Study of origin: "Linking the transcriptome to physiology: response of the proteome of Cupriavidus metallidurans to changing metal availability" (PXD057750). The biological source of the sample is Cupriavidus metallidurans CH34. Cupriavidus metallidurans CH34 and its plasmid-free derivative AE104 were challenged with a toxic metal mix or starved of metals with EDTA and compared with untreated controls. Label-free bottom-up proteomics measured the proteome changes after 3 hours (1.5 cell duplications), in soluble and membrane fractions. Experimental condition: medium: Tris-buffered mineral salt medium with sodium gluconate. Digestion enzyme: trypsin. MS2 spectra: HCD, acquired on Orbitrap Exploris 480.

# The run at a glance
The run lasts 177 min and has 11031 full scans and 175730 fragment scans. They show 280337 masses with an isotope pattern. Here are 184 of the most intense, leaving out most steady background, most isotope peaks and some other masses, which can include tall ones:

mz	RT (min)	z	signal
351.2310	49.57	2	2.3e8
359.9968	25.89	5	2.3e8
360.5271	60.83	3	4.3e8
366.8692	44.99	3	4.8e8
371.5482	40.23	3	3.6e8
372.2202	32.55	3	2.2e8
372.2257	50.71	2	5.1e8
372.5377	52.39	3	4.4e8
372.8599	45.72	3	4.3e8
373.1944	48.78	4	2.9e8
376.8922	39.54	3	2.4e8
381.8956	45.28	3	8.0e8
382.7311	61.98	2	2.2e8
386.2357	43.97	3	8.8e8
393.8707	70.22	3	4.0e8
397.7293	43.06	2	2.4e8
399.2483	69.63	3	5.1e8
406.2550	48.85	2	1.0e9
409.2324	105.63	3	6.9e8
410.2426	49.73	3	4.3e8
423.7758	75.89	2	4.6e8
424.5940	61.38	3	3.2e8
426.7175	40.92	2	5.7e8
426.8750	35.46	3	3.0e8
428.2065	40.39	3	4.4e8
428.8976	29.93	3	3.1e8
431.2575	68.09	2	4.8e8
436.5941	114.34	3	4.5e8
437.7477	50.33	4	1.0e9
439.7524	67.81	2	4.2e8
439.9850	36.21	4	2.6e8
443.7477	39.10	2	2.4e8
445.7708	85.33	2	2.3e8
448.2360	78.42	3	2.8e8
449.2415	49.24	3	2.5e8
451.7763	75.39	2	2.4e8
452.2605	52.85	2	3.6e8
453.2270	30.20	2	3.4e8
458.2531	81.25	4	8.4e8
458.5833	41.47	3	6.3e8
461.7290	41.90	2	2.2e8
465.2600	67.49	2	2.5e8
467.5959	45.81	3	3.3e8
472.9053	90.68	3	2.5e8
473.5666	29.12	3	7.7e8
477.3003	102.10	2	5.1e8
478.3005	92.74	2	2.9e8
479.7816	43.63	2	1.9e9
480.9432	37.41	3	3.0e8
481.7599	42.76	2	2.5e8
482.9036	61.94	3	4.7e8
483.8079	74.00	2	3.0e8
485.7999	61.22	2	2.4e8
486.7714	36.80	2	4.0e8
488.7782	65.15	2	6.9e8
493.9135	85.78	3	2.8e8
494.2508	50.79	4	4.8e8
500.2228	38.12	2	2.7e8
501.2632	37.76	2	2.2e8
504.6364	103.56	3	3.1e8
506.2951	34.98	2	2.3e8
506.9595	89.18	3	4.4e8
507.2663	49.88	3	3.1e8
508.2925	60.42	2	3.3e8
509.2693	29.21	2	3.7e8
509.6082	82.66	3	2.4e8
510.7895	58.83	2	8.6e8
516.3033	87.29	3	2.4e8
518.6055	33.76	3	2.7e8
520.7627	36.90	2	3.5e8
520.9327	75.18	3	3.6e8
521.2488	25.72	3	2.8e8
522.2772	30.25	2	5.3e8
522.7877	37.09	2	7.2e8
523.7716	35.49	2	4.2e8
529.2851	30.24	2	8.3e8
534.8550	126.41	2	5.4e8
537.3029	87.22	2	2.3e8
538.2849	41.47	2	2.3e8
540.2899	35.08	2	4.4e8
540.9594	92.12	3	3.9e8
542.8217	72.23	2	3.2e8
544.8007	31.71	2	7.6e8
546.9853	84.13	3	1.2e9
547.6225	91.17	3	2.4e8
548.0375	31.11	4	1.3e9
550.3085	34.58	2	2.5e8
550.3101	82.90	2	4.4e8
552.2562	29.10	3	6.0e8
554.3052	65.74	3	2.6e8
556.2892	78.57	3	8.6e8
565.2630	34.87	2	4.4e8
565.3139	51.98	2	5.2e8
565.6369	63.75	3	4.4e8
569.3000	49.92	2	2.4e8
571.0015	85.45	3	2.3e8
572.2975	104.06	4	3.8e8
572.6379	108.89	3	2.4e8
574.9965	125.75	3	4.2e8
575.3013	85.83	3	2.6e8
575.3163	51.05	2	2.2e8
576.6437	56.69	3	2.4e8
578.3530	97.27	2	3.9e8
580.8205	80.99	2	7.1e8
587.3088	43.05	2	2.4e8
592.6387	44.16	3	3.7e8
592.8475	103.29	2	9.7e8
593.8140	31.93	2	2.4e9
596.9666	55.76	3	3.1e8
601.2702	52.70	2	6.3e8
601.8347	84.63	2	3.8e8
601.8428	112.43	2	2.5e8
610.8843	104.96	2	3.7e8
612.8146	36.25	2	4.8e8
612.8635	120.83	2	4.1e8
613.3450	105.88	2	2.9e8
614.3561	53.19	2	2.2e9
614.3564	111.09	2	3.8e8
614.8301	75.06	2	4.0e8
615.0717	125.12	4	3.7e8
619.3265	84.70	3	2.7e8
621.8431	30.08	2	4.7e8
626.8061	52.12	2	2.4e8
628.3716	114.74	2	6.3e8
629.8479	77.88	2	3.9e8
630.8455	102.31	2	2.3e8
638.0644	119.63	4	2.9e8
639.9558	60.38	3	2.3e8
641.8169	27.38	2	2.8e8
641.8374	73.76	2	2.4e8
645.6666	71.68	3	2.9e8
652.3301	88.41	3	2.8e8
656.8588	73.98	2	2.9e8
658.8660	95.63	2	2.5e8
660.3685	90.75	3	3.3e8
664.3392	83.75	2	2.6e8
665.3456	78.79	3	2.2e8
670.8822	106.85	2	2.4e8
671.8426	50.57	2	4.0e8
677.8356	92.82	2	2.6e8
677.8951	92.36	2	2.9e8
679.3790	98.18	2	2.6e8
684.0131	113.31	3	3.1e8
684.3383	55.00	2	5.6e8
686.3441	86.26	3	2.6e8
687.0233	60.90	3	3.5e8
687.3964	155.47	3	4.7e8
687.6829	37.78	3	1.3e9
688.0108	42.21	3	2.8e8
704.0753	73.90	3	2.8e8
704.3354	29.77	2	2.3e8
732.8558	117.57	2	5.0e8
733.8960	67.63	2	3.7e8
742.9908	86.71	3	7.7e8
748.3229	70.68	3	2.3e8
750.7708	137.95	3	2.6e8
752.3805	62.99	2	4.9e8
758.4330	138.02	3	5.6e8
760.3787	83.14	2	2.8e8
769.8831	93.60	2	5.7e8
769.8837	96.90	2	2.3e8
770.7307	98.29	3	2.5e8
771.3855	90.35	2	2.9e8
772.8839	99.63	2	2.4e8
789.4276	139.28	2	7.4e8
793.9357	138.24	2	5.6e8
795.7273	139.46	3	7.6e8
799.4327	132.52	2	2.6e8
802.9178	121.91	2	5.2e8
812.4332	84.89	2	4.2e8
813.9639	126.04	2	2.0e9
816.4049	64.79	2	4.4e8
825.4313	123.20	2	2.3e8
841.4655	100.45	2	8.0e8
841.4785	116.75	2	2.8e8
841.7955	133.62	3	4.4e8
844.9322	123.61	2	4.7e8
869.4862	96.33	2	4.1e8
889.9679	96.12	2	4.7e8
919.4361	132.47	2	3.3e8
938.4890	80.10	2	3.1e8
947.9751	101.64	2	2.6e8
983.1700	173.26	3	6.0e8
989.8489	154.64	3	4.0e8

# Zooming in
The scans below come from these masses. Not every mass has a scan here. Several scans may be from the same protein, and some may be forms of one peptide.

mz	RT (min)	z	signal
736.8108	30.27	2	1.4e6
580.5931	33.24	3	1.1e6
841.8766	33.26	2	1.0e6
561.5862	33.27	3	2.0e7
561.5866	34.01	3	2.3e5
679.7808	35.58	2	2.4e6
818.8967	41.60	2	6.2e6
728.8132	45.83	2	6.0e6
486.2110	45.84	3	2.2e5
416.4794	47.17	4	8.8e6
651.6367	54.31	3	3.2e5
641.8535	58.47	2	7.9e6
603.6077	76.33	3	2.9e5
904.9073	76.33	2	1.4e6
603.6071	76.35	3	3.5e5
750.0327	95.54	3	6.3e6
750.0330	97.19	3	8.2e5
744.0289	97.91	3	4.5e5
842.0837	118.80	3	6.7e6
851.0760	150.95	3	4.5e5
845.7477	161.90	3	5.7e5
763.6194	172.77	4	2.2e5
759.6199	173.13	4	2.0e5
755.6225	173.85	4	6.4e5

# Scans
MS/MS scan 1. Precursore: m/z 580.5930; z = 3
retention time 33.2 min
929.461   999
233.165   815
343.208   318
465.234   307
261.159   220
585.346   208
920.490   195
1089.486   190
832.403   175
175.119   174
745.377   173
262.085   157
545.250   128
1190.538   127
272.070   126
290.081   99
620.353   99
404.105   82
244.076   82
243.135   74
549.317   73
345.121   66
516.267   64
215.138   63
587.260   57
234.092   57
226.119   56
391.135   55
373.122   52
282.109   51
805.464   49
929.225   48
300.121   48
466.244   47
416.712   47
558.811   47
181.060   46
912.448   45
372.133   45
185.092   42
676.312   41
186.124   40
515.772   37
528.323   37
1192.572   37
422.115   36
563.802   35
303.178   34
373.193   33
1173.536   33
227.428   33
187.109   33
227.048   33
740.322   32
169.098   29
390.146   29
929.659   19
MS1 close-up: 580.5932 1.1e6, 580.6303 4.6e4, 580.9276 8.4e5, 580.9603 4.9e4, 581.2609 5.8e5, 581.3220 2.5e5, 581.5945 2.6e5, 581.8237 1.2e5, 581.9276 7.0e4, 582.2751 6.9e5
Candidates:
- FLEC[+57.0215]TC[+57.0215]PSC[+57.0215]GK[+57.0215]PAR - 0.75
Matched peaks:
169.098 int(PA)
175.119 y1
185.092 int(PS)
215.138 int(LE-CO)
233.165 a2
234.092 int(C[+57.0215]T-CO)
243.135 int(LE)
244.076 int(C[+57.0215]T-H2O)
261.159 b2
262.085 int(C[+57.0215]T)
272.070 int(EC[+57.0215]-H2O)
290.081 int(EC[+57.0215])
343.208 y3
345.121 int(C[+57.0215]PS)
373.193 y6^2
404.105 int(C[+57.0215]TC[+57.0215]-H2O)
416.712 y7^2
422.115 int(C[+57.0215]TC[+57.0215])
465.234 y8^2
528.323 y4
545.250 y9^2
585.346 y5
587.260 y10-NH3^2
745.377 y6
832.403 y7
929.461 y8
1089.486 y9
1190.538 y10

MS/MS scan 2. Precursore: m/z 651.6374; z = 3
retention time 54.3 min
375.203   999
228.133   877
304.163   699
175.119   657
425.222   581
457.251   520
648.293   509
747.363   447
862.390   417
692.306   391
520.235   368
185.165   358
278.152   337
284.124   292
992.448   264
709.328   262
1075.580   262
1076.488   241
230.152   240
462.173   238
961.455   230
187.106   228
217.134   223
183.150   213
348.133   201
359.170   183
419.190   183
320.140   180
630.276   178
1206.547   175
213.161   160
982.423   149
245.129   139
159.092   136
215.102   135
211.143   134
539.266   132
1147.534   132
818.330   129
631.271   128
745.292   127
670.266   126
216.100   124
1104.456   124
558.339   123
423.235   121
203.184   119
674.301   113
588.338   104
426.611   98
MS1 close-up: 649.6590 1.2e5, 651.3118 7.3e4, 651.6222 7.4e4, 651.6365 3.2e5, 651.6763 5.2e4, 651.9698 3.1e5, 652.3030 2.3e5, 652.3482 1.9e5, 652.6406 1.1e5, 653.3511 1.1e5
Candidates:
- KTW[+15.9949]YNPADVDVQTDER - 0.70
Matched peaks:
159.092 imm W
175.119 y1
187.106 int(DV-CO)
215.102 int(DV)
228.133 int(VQ)
230.152 b2
284.124 int(PAD)
304.163 y2
419.190 y3
520.235 y4
630.276 y5-H2O
631.271 y5-NH3
648.293 y5
692.306 b5-NH3
709.328 b5
747.363 y6
862.390 y7
961.455 y8
992.448 b8
1076.488 y9
1147.534 y10
1206.547 b10

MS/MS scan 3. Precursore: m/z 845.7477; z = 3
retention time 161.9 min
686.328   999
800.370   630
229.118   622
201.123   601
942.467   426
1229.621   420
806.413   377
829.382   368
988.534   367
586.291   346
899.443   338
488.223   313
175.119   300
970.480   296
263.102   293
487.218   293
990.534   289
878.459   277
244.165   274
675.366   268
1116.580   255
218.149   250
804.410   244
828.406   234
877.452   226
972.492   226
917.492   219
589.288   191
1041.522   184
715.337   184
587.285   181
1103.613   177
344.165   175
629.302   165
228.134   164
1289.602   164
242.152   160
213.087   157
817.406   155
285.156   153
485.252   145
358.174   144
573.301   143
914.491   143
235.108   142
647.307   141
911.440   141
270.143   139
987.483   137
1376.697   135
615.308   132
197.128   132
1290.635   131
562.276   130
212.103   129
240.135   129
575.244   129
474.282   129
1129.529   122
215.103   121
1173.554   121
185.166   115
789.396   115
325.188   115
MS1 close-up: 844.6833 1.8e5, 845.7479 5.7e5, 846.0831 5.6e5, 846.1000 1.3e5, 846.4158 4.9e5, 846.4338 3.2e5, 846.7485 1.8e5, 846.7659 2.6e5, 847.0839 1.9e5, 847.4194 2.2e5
Candidates:
- FDEPFTNLLTQGMVLNETFYR - 0.90
Matched peaks:
175.119 y1
235.108 a2
263.102 b2
358.174 y5^2
485.252 y3
573.301 int(PFTNL)
586.291 y4
615.308 y10^2
715.337 y5
829.382 y6
942.467 y7
1041.522 y8
1229.621 y10
1289.602 b11-NH3

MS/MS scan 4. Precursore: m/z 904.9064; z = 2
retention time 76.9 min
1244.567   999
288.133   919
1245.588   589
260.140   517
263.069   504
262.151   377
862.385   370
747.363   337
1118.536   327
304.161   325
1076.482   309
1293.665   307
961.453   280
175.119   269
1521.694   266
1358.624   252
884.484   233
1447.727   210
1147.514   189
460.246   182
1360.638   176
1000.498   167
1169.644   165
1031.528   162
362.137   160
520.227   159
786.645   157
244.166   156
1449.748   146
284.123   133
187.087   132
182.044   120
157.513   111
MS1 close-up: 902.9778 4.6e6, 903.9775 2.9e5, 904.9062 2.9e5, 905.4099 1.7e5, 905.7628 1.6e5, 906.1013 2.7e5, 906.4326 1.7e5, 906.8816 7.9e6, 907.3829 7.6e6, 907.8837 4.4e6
Candidates:
- TWYNPADVDVQTDER - 0.99
Matched peaks:
175.119 y1
260.140 a2
284.123 int(PAD)
288.133 b2
304.161 y2
520.227 y4
747.363 y6
862.385 y7
961.453 y8
1076.482 y9
1147.514 y10
1244.567 y11
1358.624 y12
1521.694 y13

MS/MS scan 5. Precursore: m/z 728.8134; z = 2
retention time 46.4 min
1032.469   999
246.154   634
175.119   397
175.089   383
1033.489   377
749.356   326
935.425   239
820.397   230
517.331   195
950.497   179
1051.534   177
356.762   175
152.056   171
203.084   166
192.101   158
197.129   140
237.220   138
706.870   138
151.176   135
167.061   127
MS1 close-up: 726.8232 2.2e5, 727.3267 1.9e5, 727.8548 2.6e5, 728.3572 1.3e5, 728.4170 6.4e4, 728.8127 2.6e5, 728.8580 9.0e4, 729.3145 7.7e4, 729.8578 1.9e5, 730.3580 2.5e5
Candidates:
- YTC[+57.0215]PDAGTMVDAR - 0.99
Matched peaks:
175.119 y1
246.154 y2
749.356 y7
820.397 y8
935.425 y9
1032.469 y10

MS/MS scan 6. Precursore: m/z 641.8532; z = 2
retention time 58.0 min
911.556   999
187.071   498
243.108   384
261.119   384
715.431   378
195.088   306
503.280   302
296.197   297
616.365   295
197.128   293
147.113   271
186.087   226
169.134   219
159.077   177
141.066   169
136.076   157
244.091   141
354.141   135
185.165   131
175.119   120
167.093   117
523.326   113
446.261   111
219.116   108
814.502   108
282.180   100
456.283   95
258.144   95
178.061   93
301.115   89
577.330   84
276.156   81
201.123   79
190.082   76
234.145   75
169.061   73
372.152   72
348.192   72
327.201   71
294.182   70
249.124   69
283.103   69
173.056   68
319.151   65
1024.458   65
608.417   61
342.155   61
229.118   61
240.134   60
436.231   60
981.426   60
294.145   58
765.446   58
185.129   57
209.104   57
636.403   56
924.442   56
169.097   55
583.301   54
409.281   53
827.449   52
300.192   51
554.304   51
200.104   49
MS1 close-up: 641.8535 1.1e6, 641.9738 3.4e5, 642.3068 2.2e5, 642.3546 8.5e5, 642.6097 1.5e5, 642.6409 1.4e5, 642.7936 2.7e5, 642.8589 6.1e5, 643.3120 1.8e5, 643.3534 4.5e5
Candidates:
- ADGQPVVIGGIEK - 0.99
Matched peaks:
147.113 y1
159.077 a2
169.061 b2-H2O
169.134 int(PV-CO)
173.056 int(DG)
186.087 int(GQ)
187.071 b2
197.128 int(PV)
244.091 b3
258.144 y2-H2O
276.156 y2
296.197 int(PVV)
301.115 int(DGQ)
327.201 int(VIGG)
354.141 b4-H2O
372.152 b4
409.281 int(PVVI)
446.261 y4
456.283 y9^2
503.280 y5
523.326 int(PVVIGG)
616.365 y6
715.431 y7
814.502 y8
911.556 y9

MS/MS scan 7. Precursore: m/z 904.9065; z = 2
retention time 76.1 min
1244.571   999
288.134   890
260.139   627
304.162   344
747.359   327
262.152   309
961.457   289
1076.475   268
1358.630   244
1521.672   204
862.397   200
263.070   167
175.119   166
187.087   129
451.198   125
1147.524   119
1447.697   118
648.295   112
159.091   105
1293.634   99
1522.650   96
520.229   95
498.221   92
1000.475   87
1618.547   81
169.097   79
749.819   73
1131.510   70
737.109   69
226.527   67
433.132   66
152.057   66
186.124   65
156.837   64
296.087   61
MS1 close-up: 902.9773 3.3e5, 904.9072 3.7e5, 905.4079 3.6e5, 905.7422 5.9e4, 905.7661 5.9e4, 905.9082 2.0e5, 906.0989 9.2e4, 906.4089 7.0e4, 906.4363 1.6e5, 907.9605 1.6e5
The same precursor as scan 4. Recurring here: scan 4's y6, y7, y8, y9, y10, y11, y12 and y13.
Candidates:
- TWYNPADVDVQTDER - 0.99
Matched peaks:
159.091 imm W
169.097 int(PA)
175.119 y1
260.139 a2
288.134 b2
304.162 y2
451.198 b3
498.221 int(PADVD)
520.229 y4
648.295 y5
747.359 y6
862.397 y7
961.457 y8
1076.475 y9
1147.524 y10
1244.571 y11
1358.630 y12
1521.672 y13

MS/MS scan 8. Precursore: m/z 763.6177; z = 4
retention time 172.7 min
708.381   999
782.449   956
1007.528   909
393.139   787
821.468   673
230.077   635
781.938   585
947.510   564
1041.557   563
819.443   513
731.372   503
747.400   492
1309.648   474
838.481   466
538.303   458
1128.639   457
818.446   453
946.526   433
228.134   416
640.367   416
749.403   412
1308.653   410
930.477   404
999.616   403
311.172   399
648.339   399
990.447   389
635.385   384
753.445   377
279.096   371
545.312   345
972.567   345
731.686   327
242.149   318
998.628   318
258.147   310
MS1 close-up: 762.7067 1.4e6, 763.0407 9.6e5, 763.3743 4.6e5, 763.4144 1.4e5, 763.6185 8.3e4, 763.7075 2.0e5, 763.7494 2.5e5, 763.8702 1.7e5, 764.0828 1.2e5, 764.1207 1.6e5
Candidates:
- NDYWM[+15.9949]PM[+15.9949]DQYIGGIEHAILHLLYAR - 0.90
Matched peaks:
228.134 int(IGG)
230.077 b2
393.139 b3
635.385 y5
753.445 y13^2
781.938 y14^2
838.481 y15^2
998.628 y8
1041.557 y18^2
Probable co-eluting peptide: QTTLPVLNLSDVDAIYAWIR, charge 3, m/z 763.41; its peaks: b6 640.367, y5 708.381, y6 821.468, y8 1007.528, y11 1308.653

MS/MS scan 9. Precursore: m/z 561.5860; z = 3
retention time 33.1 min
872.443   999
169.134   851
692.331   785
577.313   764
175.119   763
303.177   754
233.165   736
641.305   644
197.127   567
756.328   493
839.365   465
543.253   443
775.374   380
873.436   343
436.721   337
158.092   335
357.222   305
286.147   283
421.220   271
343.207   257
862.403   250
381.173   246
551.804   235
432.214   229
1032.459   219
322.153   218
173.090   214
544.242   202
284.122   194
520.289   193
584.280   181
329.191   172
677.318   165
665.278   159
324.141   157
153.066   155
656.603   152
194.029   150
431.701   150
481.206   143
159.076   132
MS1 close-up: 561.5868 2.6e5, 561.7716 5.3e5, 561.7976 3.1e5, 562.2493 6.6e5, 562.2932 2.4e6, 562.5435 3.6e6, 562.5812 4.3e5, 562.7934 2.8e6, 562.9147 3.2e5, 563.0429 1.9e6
Candidates:
- FLEC[+57.0215]TC[+57.0215]PSC[+57.0215]GKPAR - 0.90
Matched peaks:
158.092 y1-NH3
175.119 y1
233.165 a2
343.207 y3
436.721 y8^2
775.374 y7
872.443 y8
1032.459 y9

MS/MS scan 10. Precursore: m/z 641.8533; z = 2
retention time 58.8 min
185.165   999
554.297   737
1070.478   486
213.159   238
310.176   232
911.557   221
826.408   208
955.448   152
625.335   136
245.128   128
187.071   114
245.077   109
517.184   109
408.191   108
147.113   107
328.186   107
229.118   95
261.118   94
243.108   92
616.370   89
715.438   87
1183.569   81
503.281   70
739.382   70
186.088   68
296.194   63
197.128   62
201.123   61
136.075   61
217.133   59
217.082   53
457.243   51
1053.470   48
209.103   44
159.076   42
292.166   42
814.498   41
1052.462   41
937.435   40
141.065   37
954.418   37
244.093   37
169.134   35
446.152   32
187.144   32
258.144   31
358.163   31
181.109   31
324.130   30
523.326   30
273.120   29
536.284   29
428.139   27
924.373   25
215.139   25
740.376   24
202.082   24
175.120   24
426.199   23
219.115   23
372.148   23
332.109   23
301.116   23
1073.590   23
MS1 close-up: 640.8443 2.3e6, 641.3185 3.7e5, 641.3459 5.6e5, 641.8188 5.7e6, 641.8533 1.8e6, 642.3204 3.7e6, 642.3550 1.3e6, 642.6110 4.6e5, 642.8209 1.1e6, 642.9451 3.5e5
Same precursor as scan 6. The peaks in common include that scan's b3, b4, y1, y5, y6, y7, y8 and y9.
Candidates:
- ADGQPVVIGGIEK - 0.90
Matched peaks:
147.113 y1
159.076 a2
187.071 b2
244.093 b3
258.144 y2-H2O
372.148 b4
503.281 y5
616.370 y6
715.438 y7
814.498 y8
911.557 y9
Probable co-eluting peptide: VLDESNAPFYK, charge 2, m/z 641.82; its peaks: b2 213.159, y2 310.176, b3 328.186, y3 457.243, y4 554.297, y5 625.335, y6 739.382, y7 826.408, y8 955.448, y9 1070.478, y10 1183.569

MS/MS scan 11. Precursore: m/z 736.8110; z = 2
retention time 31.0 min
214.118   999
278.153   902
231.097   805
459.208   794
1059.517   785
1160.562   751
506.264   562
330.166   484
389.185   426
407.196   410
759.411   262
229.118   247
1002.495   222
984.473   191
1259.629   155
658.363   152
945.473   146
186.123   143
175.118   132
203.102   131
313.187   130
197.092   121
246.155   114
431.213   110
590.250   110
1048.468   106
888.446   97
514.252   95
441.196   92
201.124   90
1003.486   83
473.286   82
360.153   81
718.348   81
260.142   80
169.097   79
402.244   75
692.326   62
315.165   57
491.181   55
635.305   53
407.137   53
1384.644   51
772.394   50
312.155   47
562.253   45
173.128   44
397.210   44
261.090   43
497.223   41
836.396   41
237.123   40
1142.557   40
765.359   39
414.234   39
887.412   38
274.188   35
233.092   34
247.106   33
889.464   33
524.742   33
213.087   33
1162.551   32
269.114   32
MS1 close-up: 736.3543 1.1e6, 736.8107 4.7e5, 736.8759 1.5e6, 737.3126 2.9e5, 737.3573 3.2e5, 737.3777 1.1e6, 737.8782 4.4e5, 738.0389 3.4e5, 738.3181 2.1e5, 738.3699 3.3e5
Relative to scan 5, this peptide measures about 16.00 Da heavier. Shared peaks include scan 5's y1 and y2. Shifted by that mass: scan 5's y7 to 765.359, y8 to 836.396, y10 to 1048.468.
Candidates:
- YTC[+57.0215]PDAGTM[+15.9949]VDAR - 0.90
Matched peaks:
175.118 y1
237.123 a2
246.155 y2
247.106 b2-H2O
407.137 b3-H2O
524.742 y10^2
590.250 y5-NH3
765.359 y7
772.394 y8-CH4SO
836.396 y8
984.473 y10-CH4SO
1048.468 y10
Probable co-eluting peptide: VNVTGGGETGQAGAVR, charge 2, m/z 736.88; its peaks: b2 214.118, y2 274.188, b3 313.187, y4 402.244, b4 414.234, y5 473.286, y7 658.363, y8 759.411, y10 945.473, y11 1002.495, y12 1059.517, y13 1160.562, y14 1259.629

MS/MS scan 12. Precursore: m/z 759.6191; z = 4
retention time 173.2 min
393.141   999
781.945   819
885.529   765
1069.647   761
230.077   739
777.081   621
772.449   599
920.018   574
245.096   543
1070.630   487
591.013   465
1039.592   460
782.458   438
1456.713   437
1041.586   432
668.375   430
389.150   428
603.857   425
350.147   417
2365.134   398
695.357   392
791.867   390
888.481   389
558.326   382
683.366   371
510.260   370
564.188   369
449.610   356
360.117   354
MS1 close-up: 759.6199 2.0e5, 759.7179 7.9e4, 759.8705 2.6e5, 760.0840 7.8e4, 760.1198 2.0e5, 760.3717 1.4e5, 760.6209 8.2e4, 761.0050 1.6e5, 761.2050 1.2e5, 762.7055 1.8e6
Candidates:
- NDYWM[+15.9949]PMDQYIGGIEHAILHLLYAR - 0.45
- NDYWMPM[+15.9949]DQYIGGIEHAILHLLYAR - 0.45
Matched peaks (best match):
230.077 b2
245.096 int(M[+15.9949]P)
350.147 int(YW)
393.141 b3
603.857 y10^2
668.375 y11^2
772.449 y6
781.945 y14^2
885.529 y7
920.018 y16^2
1069.647 y9

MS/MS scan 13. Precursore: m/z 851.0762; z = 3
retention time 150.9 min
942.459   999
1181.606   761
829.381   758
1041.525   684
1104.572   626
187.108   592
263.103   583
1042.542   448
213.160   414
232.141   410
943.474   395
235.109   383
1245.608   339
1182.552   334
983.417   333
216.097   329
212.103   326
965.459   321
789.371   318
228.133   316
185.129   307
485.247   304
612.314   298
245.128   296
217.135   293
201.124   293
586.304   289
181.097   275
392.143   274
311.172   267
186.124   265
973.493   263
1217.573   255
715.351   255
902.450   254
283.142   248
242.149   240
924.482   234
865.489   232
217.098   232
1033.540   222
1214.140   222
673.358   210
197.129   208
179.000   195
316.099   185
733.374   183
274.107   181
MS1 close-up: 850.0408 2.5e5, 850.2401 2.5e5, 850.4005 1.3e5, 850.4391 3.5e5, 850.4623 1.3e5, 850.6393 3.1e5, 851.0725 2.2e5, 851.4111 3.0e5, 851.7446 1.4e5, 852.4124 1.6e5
Compared with scan 3, the neutral mass is about 15.99 Da heavier. The peaks in common include scan 3's b2, y3, y4, y5, y6, y7 and y8. Shifted by that mass: that scan's y10 to 1245.608.
Candidates:
- FDEPFTNLLTQGM[+15.9949]VLNETFYR - 0.90
Matched peaks:
235.109 a2
263.103 b2
392.143 b3
485.247 y3
586.304 y4
715.351 y5
829.381 y6
942.459 y7
1041.525 y8
1245.608 y10

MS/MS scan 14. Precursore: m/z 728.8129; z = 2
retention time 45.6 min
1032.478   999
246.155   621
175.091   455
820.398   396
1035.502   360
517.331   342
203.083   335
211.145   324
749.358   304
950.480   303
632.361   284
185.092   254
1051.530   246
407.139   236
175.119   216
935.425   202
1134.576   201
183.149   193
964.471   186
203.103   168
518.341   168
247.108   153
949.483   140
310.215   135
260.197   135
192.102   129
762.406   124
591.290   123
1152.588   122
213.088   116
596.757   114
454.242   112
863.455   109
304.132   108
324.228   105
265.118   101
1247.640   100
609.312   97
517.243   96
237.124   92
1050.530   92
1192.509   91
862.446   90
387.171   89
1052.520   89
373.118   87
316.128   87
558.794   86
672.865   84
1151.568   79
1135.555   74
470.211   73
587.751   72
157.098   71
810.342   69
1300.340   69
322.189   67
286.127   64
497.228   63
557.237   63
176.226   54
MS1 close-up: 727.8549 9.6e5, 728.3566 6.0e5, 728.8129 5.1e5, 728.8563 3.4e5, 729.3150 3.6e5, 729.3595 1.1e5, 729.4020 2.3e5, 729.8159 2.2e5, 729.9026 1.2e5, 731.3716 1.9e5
Same precursor as scan 5. The peaks in common include scan 5's y1, y2, y7, y8, y9 and y10.
Candidates:
- YTC[+57.0215]PDAGTMVDAR - 0.99
Matched peaks:
175.119 y1
237.124 a2
246.155 y2
247.108 b2-H2O
265.118 b2
373.118 int(C[+57.0215]PD)
407.139 b3-H2O
587.751 y11-H2O^2
591.290 y5
596.757 y11^2
749.358 y7
820.398 y8
935.425 y9
1032.478 y10
1192.509 y11

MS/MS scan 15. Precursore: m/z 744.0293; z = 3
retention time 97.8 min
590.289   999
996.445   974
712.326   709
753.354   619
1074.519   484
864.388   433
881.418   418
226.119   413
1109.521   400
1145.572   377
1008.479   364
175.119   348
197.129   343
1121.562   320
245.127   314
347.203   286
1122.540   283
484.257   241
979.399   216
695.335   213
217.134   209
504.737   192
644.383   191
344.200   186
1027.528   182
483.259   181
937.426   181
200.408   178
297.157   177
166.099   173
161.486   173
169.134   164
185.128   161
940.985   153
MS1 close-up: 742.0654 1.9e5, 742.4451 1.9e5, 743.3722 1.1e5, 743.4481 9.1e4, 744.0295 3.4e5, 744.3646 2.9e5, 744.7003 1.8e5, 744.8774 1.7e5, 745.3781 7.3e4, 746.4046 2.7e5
Candidates:
- SKN[-17.0265]NGIDPQALIDQYGADTAR - 0.35
- SKNN[-17.0265]GIDPQALIDQYGADTAR - 0.35
Matched peaks (best match):
175.119 y1
185.128 int(AL)
226.119 int(KN[-17.0265])
297.157 int(PQA)
347.203 y3
504.737 b10^2
590.289 y6
712.326 b7
753.354 y7
864.388 y8-NH3
881.418 y8
937.426 b9
979.399 y9-NH3
996.445 y9
1008.479 b10
1109.521 y10
1121.562 b11

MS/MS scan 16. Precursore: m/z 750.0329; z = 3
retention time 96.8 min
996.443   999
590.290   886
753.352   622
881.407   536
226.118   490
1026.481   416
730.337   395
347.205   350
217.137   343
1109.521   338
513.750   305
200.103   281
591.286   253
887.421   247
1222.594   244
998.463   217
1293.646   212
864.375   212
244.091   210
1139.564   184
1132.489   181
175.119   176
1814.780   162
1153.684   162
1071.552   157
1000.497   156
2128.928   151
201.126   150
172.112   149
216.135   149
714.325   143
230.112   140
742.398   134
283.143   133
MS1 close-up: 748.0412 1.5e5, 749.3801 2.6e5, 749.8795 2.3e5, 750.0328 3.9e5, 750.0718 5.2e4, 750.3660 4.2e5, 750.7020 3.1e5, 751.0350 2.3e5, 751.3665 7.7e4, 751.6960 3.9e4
Candidates:
- SKNN[+0.9840]GIDPQALIDQYGADTAR - 0.80
- SKN[+0.9840]NGIDPQALIDQYGADTAR - 0.15
Matched peaks (best match):
175.119 y1
200.103 int(QA)
216.135 b2
226.118 int(PQ)
244.091 int(DQ)
347.205 y3
513.750 b10^2
590.290 y6
730.337 b7
753.352 y7
864.375 y8-NH3
881.407 y8
996.443 y9
1026.481 b10
1109.521 y10
1139.564 b11
1222.594 y11
1293.646 y12

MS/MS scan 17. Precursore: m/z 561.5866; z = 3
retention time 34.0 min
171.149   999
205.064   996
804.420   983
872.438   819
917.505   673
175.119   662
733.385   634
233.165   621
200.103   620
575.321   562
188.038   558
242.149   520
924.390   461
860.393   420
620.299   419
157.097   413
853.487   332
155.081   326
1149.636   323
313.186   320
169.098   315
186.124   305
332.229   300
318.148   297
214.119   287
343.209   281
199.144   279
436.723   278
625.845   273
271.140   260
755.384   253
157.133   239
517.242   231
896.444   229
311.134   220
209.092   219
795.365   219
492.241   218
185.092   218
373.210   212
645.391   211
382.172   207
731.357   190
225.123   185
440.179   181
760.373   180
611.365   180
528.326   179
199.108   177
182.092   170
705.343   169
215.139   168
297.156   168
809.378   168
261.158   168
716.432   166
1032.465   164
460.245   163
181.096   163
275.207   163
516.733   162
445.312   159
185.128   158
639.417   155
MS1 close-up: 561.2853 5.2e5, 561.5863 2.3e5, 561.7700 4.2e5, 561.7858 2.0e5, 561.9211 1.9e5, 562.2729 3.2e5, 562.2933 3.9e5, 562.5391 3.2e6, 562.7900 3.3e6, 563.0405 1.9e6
Same precursor as scan 9. Shared peaks include scan 9's y1, y3, y8, y8^2 and y9.
Candidates:
- FLEC[+57.0215]TC[+57.0215]PSC[+57.0215]GKPAR - 0.90
Matched peaks:
175.119 y1
233.165 a2
261.158 b2
343.209 y3
436.723 y8^2
516.733 y9^2
528.326 y5
872.438 y8
1032.465 y9

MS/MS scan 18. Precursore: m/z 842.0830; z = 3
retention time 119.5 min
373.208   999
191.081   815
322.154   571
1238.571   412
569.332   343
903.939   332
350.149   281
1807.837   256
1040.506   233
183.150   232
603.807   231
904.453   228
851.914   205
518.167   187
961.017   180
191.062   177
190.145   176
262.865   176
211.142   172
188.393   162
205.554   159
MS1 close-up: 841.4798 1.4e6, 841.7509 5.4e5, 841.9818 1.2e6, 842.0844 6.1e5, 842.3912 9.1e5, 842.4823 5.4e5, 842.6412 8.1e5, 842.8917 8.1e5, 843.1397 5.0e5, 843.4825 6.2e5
Candidates:
- YWGTPIPLIHC[+57.0215]DSC[+57.0215]GVVPVPEK - 0.60
Matched peaks:
322.154 a2
350.149 b2
373.208 y3
569.332 y5
903.939 y16^2

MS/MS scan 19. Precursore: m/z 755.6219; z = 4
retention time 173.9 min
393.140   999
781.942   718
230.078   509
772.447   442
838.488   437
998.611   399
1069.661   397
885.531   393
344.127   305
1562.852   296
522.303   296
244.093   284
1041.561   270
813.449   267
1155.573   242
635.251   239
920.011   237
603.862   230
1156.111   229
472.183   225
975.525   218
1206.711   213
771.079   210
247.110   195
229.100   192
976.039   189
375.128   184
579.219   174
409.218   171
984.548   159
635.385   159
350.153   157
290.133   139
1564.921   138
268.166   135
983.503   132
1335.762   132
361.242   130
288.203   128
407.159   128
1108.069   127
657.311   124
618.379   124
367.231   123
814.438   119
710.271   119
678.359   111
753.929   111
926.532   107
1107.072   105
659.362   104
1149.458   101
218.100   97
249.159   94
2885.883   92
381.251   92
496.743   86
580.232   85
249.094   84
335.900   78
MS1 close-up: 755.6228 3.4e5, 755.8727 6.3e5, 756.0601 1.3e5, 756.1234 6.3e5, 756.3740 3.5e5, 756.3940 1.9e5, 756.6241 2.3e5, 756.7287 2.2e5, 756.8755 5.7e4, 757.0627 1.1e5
Against scan 8, this peptide measures about 31.98 Da lighter. Recurring here: scan 8's b2, b3, y5, y8, y14^2, y15^2 and y18^2.
Candidates:
- NDYWMPMDQYIGGIEHAILHLLYAR - 0.99
Matched peaks:
229.100 int(MP)
230.078 b2
244.093 int(DQ)
344.127 int(PMD)
375.128 b3-H2O
393.140 b3
409.218 y3
472.183 int(PMDQ)
522.303 y4
579.219 b4
603.862 y10^2
635.251 int(PMDQY)
635.385 y5
710.271 b5
772.447 y6
781.942 y14^2
838.488 y15^2
885.531 y7
920.011 y16^2
975.525 y17-NH3^2
998.611 y8
1041.561 y18^2
1069.661 y9
1107.072 y19^2
1206.711 y10
1335.762 y11
1562.852 y14

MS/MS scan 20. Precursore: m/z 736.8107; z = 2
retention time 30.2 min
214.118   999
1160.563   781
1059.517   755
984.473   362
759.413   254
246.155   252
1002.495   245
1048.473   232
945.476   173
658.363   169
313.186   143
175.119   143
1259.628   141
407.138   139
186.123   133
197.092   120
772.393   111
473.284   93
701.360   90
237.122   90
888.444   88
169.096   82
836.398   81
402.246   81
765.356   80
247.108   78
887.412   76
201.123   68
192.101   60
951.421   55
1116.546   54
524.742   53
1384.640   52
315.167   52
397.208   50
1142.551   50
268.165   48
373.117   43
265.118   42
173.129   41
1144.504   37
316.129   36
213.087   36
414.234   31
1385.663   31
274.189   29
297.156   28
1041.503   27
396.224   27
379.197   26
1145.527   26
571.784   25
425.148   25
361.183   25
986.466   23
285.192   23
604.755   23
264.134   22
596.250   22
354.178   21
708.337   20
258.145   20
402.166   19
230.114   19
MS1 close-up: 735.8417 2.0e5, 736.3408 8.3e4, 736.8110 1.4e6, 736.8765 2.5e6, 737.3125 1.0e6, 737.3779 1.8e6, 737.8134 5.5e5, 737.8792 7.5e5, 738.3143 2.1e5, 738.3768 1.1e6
Same precursor as scan 11. Recurring here: that scan's y1, y2, y7, y8, y10 and y10^2.
Candidates:
- YTC[+57.0215]PDAGTM[+15.9949]VDAR - 0.99
Matched peaks:
175.119 y1
237.122 a2
246.155 y2
247.108 b2-H2O
265.118 b2
361.183 y3
407.138 b3-H2O
425.148 b3
524.742 y10^2
604.755 y11^2
701.360 y7-CH4SO
708.337 y6
765.356 y7
772.393 y8-CH4SO
836.398 y8
951.421 y9
984.473 y10-CH4SO
1048.473 y10
1144.504 y11-CH4SO
Probable co-eluting peptide: VNVTGGGETGQAGAVR, charge 2, m/z 736.88; its peaks: b2 214.118, y2 274.189, b3 313.186, y4 402.246, b4 414.234, y5 473.284, y7 658.363, y8 759.413, y10 945.476, y11 1002.495, y12 1059.517, y13 1160.563, y14 1259.628

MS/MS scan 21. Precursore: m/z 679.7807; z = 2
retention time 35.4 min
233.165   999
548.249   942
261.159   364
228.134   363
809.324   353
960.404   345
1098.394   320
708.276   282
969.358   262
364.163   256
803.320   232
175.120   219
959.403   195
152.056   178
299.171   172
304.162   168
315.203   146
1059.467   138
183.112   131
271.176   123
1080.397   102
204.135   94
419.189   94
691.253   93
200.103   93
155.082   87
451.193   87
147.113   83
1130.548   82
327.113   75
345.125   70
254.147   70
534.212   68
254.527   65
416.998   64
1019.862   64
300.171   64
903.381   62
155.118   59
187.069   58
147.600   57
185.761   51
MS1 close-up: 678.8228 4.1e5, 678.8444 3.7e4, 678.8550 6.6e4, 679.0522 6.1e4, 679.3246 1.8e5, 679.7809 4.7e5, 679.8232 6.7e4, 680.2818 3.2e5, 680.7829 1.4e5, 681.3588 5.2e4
Compared with scan 9, this peptide measures about 324.19 Da lighter. Shifted by that mass: scan 9's y7 to 451.193 (y4 here), y8 to 548.249 (y5 here), y9 to 708.276 (y6 here).
Candidates:
- FLEC[+57.0215]TC[+57.0215]PSC[+57.0215]GK - 0.99
Matched peaks:
147.113 y1
204.135 y2
233.165 a2
261.159 b2
364.163 y3
451.193 y4
548.249 y5
691.253 y6-NH3
708.276 y6
809.324 y7
969.358 y8
1080.397 y9-H2O
1098.394 y9

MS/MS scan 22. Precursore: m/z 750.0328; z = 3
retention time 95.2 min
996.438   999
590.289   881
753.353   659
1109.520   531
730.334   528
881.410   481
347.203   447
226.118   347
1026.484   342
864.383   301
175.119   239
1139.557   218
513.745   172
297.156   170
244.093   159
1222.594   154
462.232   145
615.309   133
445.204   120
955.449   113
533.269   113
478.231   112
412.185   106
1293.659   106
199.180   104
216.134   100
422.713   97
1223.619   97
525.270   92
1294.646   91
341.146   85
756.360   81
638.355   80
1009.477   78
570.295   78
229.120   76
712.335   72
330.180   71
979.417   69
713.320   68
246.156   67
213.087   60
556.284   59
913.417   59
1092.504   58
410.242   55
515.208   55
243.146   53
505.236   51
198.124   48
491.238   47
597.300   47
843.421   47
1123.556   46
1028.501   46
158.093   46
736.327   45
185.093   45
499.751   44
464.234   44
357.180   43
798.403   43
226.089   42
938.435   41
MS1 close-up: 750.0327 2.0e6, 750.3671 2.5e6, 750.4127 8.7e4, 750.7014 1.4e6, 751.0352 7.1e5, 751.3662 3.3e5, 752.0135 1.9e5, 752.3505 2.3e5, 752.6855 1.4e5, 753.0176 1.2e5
Candidates:
- SKNN[+0.9840]GIDPQALIDQYGADTAR - 0.90
- SKN[+0.9840]NGIDPQALIDQYGADTAR - 0.05
Matched peaks (best match):
158.093 y1-NH3
175.119 y1
185.093 int(DP-CO)
198.124 b2-H2O
213.087 int(DP)
216.134 b2
226.118 int(PQ)
229.120 int(ID)
243.146 int(KN)
244.093 int(DQ)
246.156 y2
297.156 int(PQA)
330.180 b3
341.146 int(DPQ)
347.203 y3
410.242 int(PQAL)
412.185 int(DPQA)
445.204 b4
462.232 y4
478.231 b9^2
505.236 b10-NH3^2
513.745 b10^2
533.269 y5
570.295 b11^2
590.289 y6
597.300 b6-H2O
615.309 b6
638.355 int(PQALID)
712.335 b7-H2O
730.334 b7
736.327 y7-NH3
753.353 y7
864.383 y8-NH3
881.410 y8
955.449 b9
979.417 y9-NH3
996.438 y9
1026.484 b10
1092.504 y10-NH3
1109.520 y10
1139.557 b11
1222.594 y11
1293.659 y12

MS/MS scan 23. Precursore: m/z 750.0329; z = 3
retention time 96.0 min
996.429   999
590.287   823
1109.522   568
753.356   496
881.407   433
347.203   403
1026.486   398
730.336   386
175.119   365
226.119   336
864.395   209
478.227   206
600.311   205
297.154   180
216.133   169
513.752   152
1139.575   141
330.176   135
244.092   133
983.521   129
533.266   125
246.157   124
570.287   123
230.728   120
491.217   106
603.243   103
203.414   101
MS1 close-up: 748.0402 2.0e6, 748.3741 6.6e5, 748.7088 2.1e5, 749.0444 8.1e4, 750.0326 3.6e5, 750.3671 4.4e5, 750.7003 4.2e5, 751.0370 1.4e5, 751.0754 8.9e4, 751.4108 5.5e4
The same precursor as scan 22. Recurring here: that scan's y2, y3, y5, y6, y7, y8, y9 and y10.
Candidates:
- SKNN[+0.9840]GIDPQALIDQYGADTAR - 0.85
- SKN[+0.9840]NGIDPQALIDQYGADTAR - 0.10
Matched peaks (best match):
175.119 y1
216.133 b2
226.119 int(PQ)
244.092 int(DQ)
246.157 y2
297.154 int(PQA)
330.176 b3
347.203 y3
478.227 b9^2
513.752 b10^2
533.266 y5
570.287 b11^2
590.287 y6
730.336 b7
753.356 y7
864.395 y8-NH3
881.407 y8
996.429 y9
1026.486 b10
1109.522 y10
1139.575 b11

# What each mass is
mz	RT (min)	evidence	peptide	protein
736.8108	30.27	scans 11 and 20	YTC[+57.0215]PDAGTM[+15.9949]VDAR	leuS
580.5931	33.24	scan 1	FLEC[+57.0215]TC[+57.0215]PSC[+57.0215]GK[+57.0215]PAR (uncertain)	leuS, if the peptide is right
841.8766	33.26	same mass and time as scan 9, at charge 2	FLEC[+57.0215]TC[+57.0215]PSC[+57.0215]GKPAR	leuS
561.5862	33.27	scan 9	FLEC[+57.0215]TC[+57.0215]PSC[+57.0215]GKPAR	leuS
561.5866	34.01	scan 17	FLEC[+57.0215]TC[+57.0215]PSC[+57.0215]GKPAR	leuS
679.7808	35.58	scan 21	FLEC[+57.0215]TC[+57.0215]PSC[+57.0215]GK	leuS
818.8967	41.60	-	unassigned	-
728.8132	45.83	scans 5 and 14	YTC[+57.0215]PDAGTMVDAR	leuS
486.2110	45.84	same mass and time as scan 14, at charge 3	YTC[+57.0215]PDAGTMVDAR	leuS
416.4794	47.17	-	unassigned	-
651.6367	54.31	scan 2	KTW[+15.9949]YNPADVDVQTDER (uncertain)	leuS, if the peptide is right
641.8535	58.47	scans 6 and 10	ADGQPVVIGGIEK	leuS
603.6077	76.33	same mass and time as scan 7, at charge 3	TWYNPADVDVQTDER	leuS
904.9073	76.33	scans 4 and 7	TWYNPADVDVQTDER	leuS
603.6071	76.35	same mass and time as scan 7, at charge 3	TWYNPADVDVQTDER	leuS
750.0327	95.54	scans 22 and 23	SKNN[+0.9840]GIDPQALIDQYGADTAR (site uncertain)	leuS
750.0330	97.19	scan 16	SKNN[+0.9840]GIDPQALIDQYGADTAR (site uncertain)	leuS
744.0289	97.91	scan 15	SKN[-17.0265]NGIDPQALIDQYGADTAR (only a guess)	leuS, if the peptide is right
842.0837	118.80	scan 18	YWGTPIPLIHC[+57.0215]DSC[+57.0215]GVVPVPEK (uncertain)	leuS, if the peptide is right
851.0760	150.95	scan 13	FDEPFTNLLTQGM[+15.9949]VLNETFYR	leuS
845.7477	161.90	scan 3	FDEPFTNLLTQGMVLNETFYR	leuS
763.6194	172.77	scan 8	NDYWM[+15.9949]PM[+15.9949]DQYIGGIEHAILHLLYAR	leuS
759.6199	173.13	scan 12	NDYWM[+15.9949]PMDQYIGGIEHAILHLLYAR (site uncertain)	leuS
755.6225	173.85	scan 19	NDYWMPMDQYIGGIEHAILHLLYAR	leuS

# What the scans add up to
- Scans 3, 4, 5, 6, 7, 8, 9, 10, 11, 12, 13, 14, 16, 17, 19, 20, 21, 22 and 23: 8 peptides of Leucine--tRNA ligase (leuS, Q1LJ30). These scans cover residues 489-502, 521-558, 572-592, 600-614, 624-636 and 640-660 of its 873 residues. Scans 1, 2, 15 and 18 may belong here too.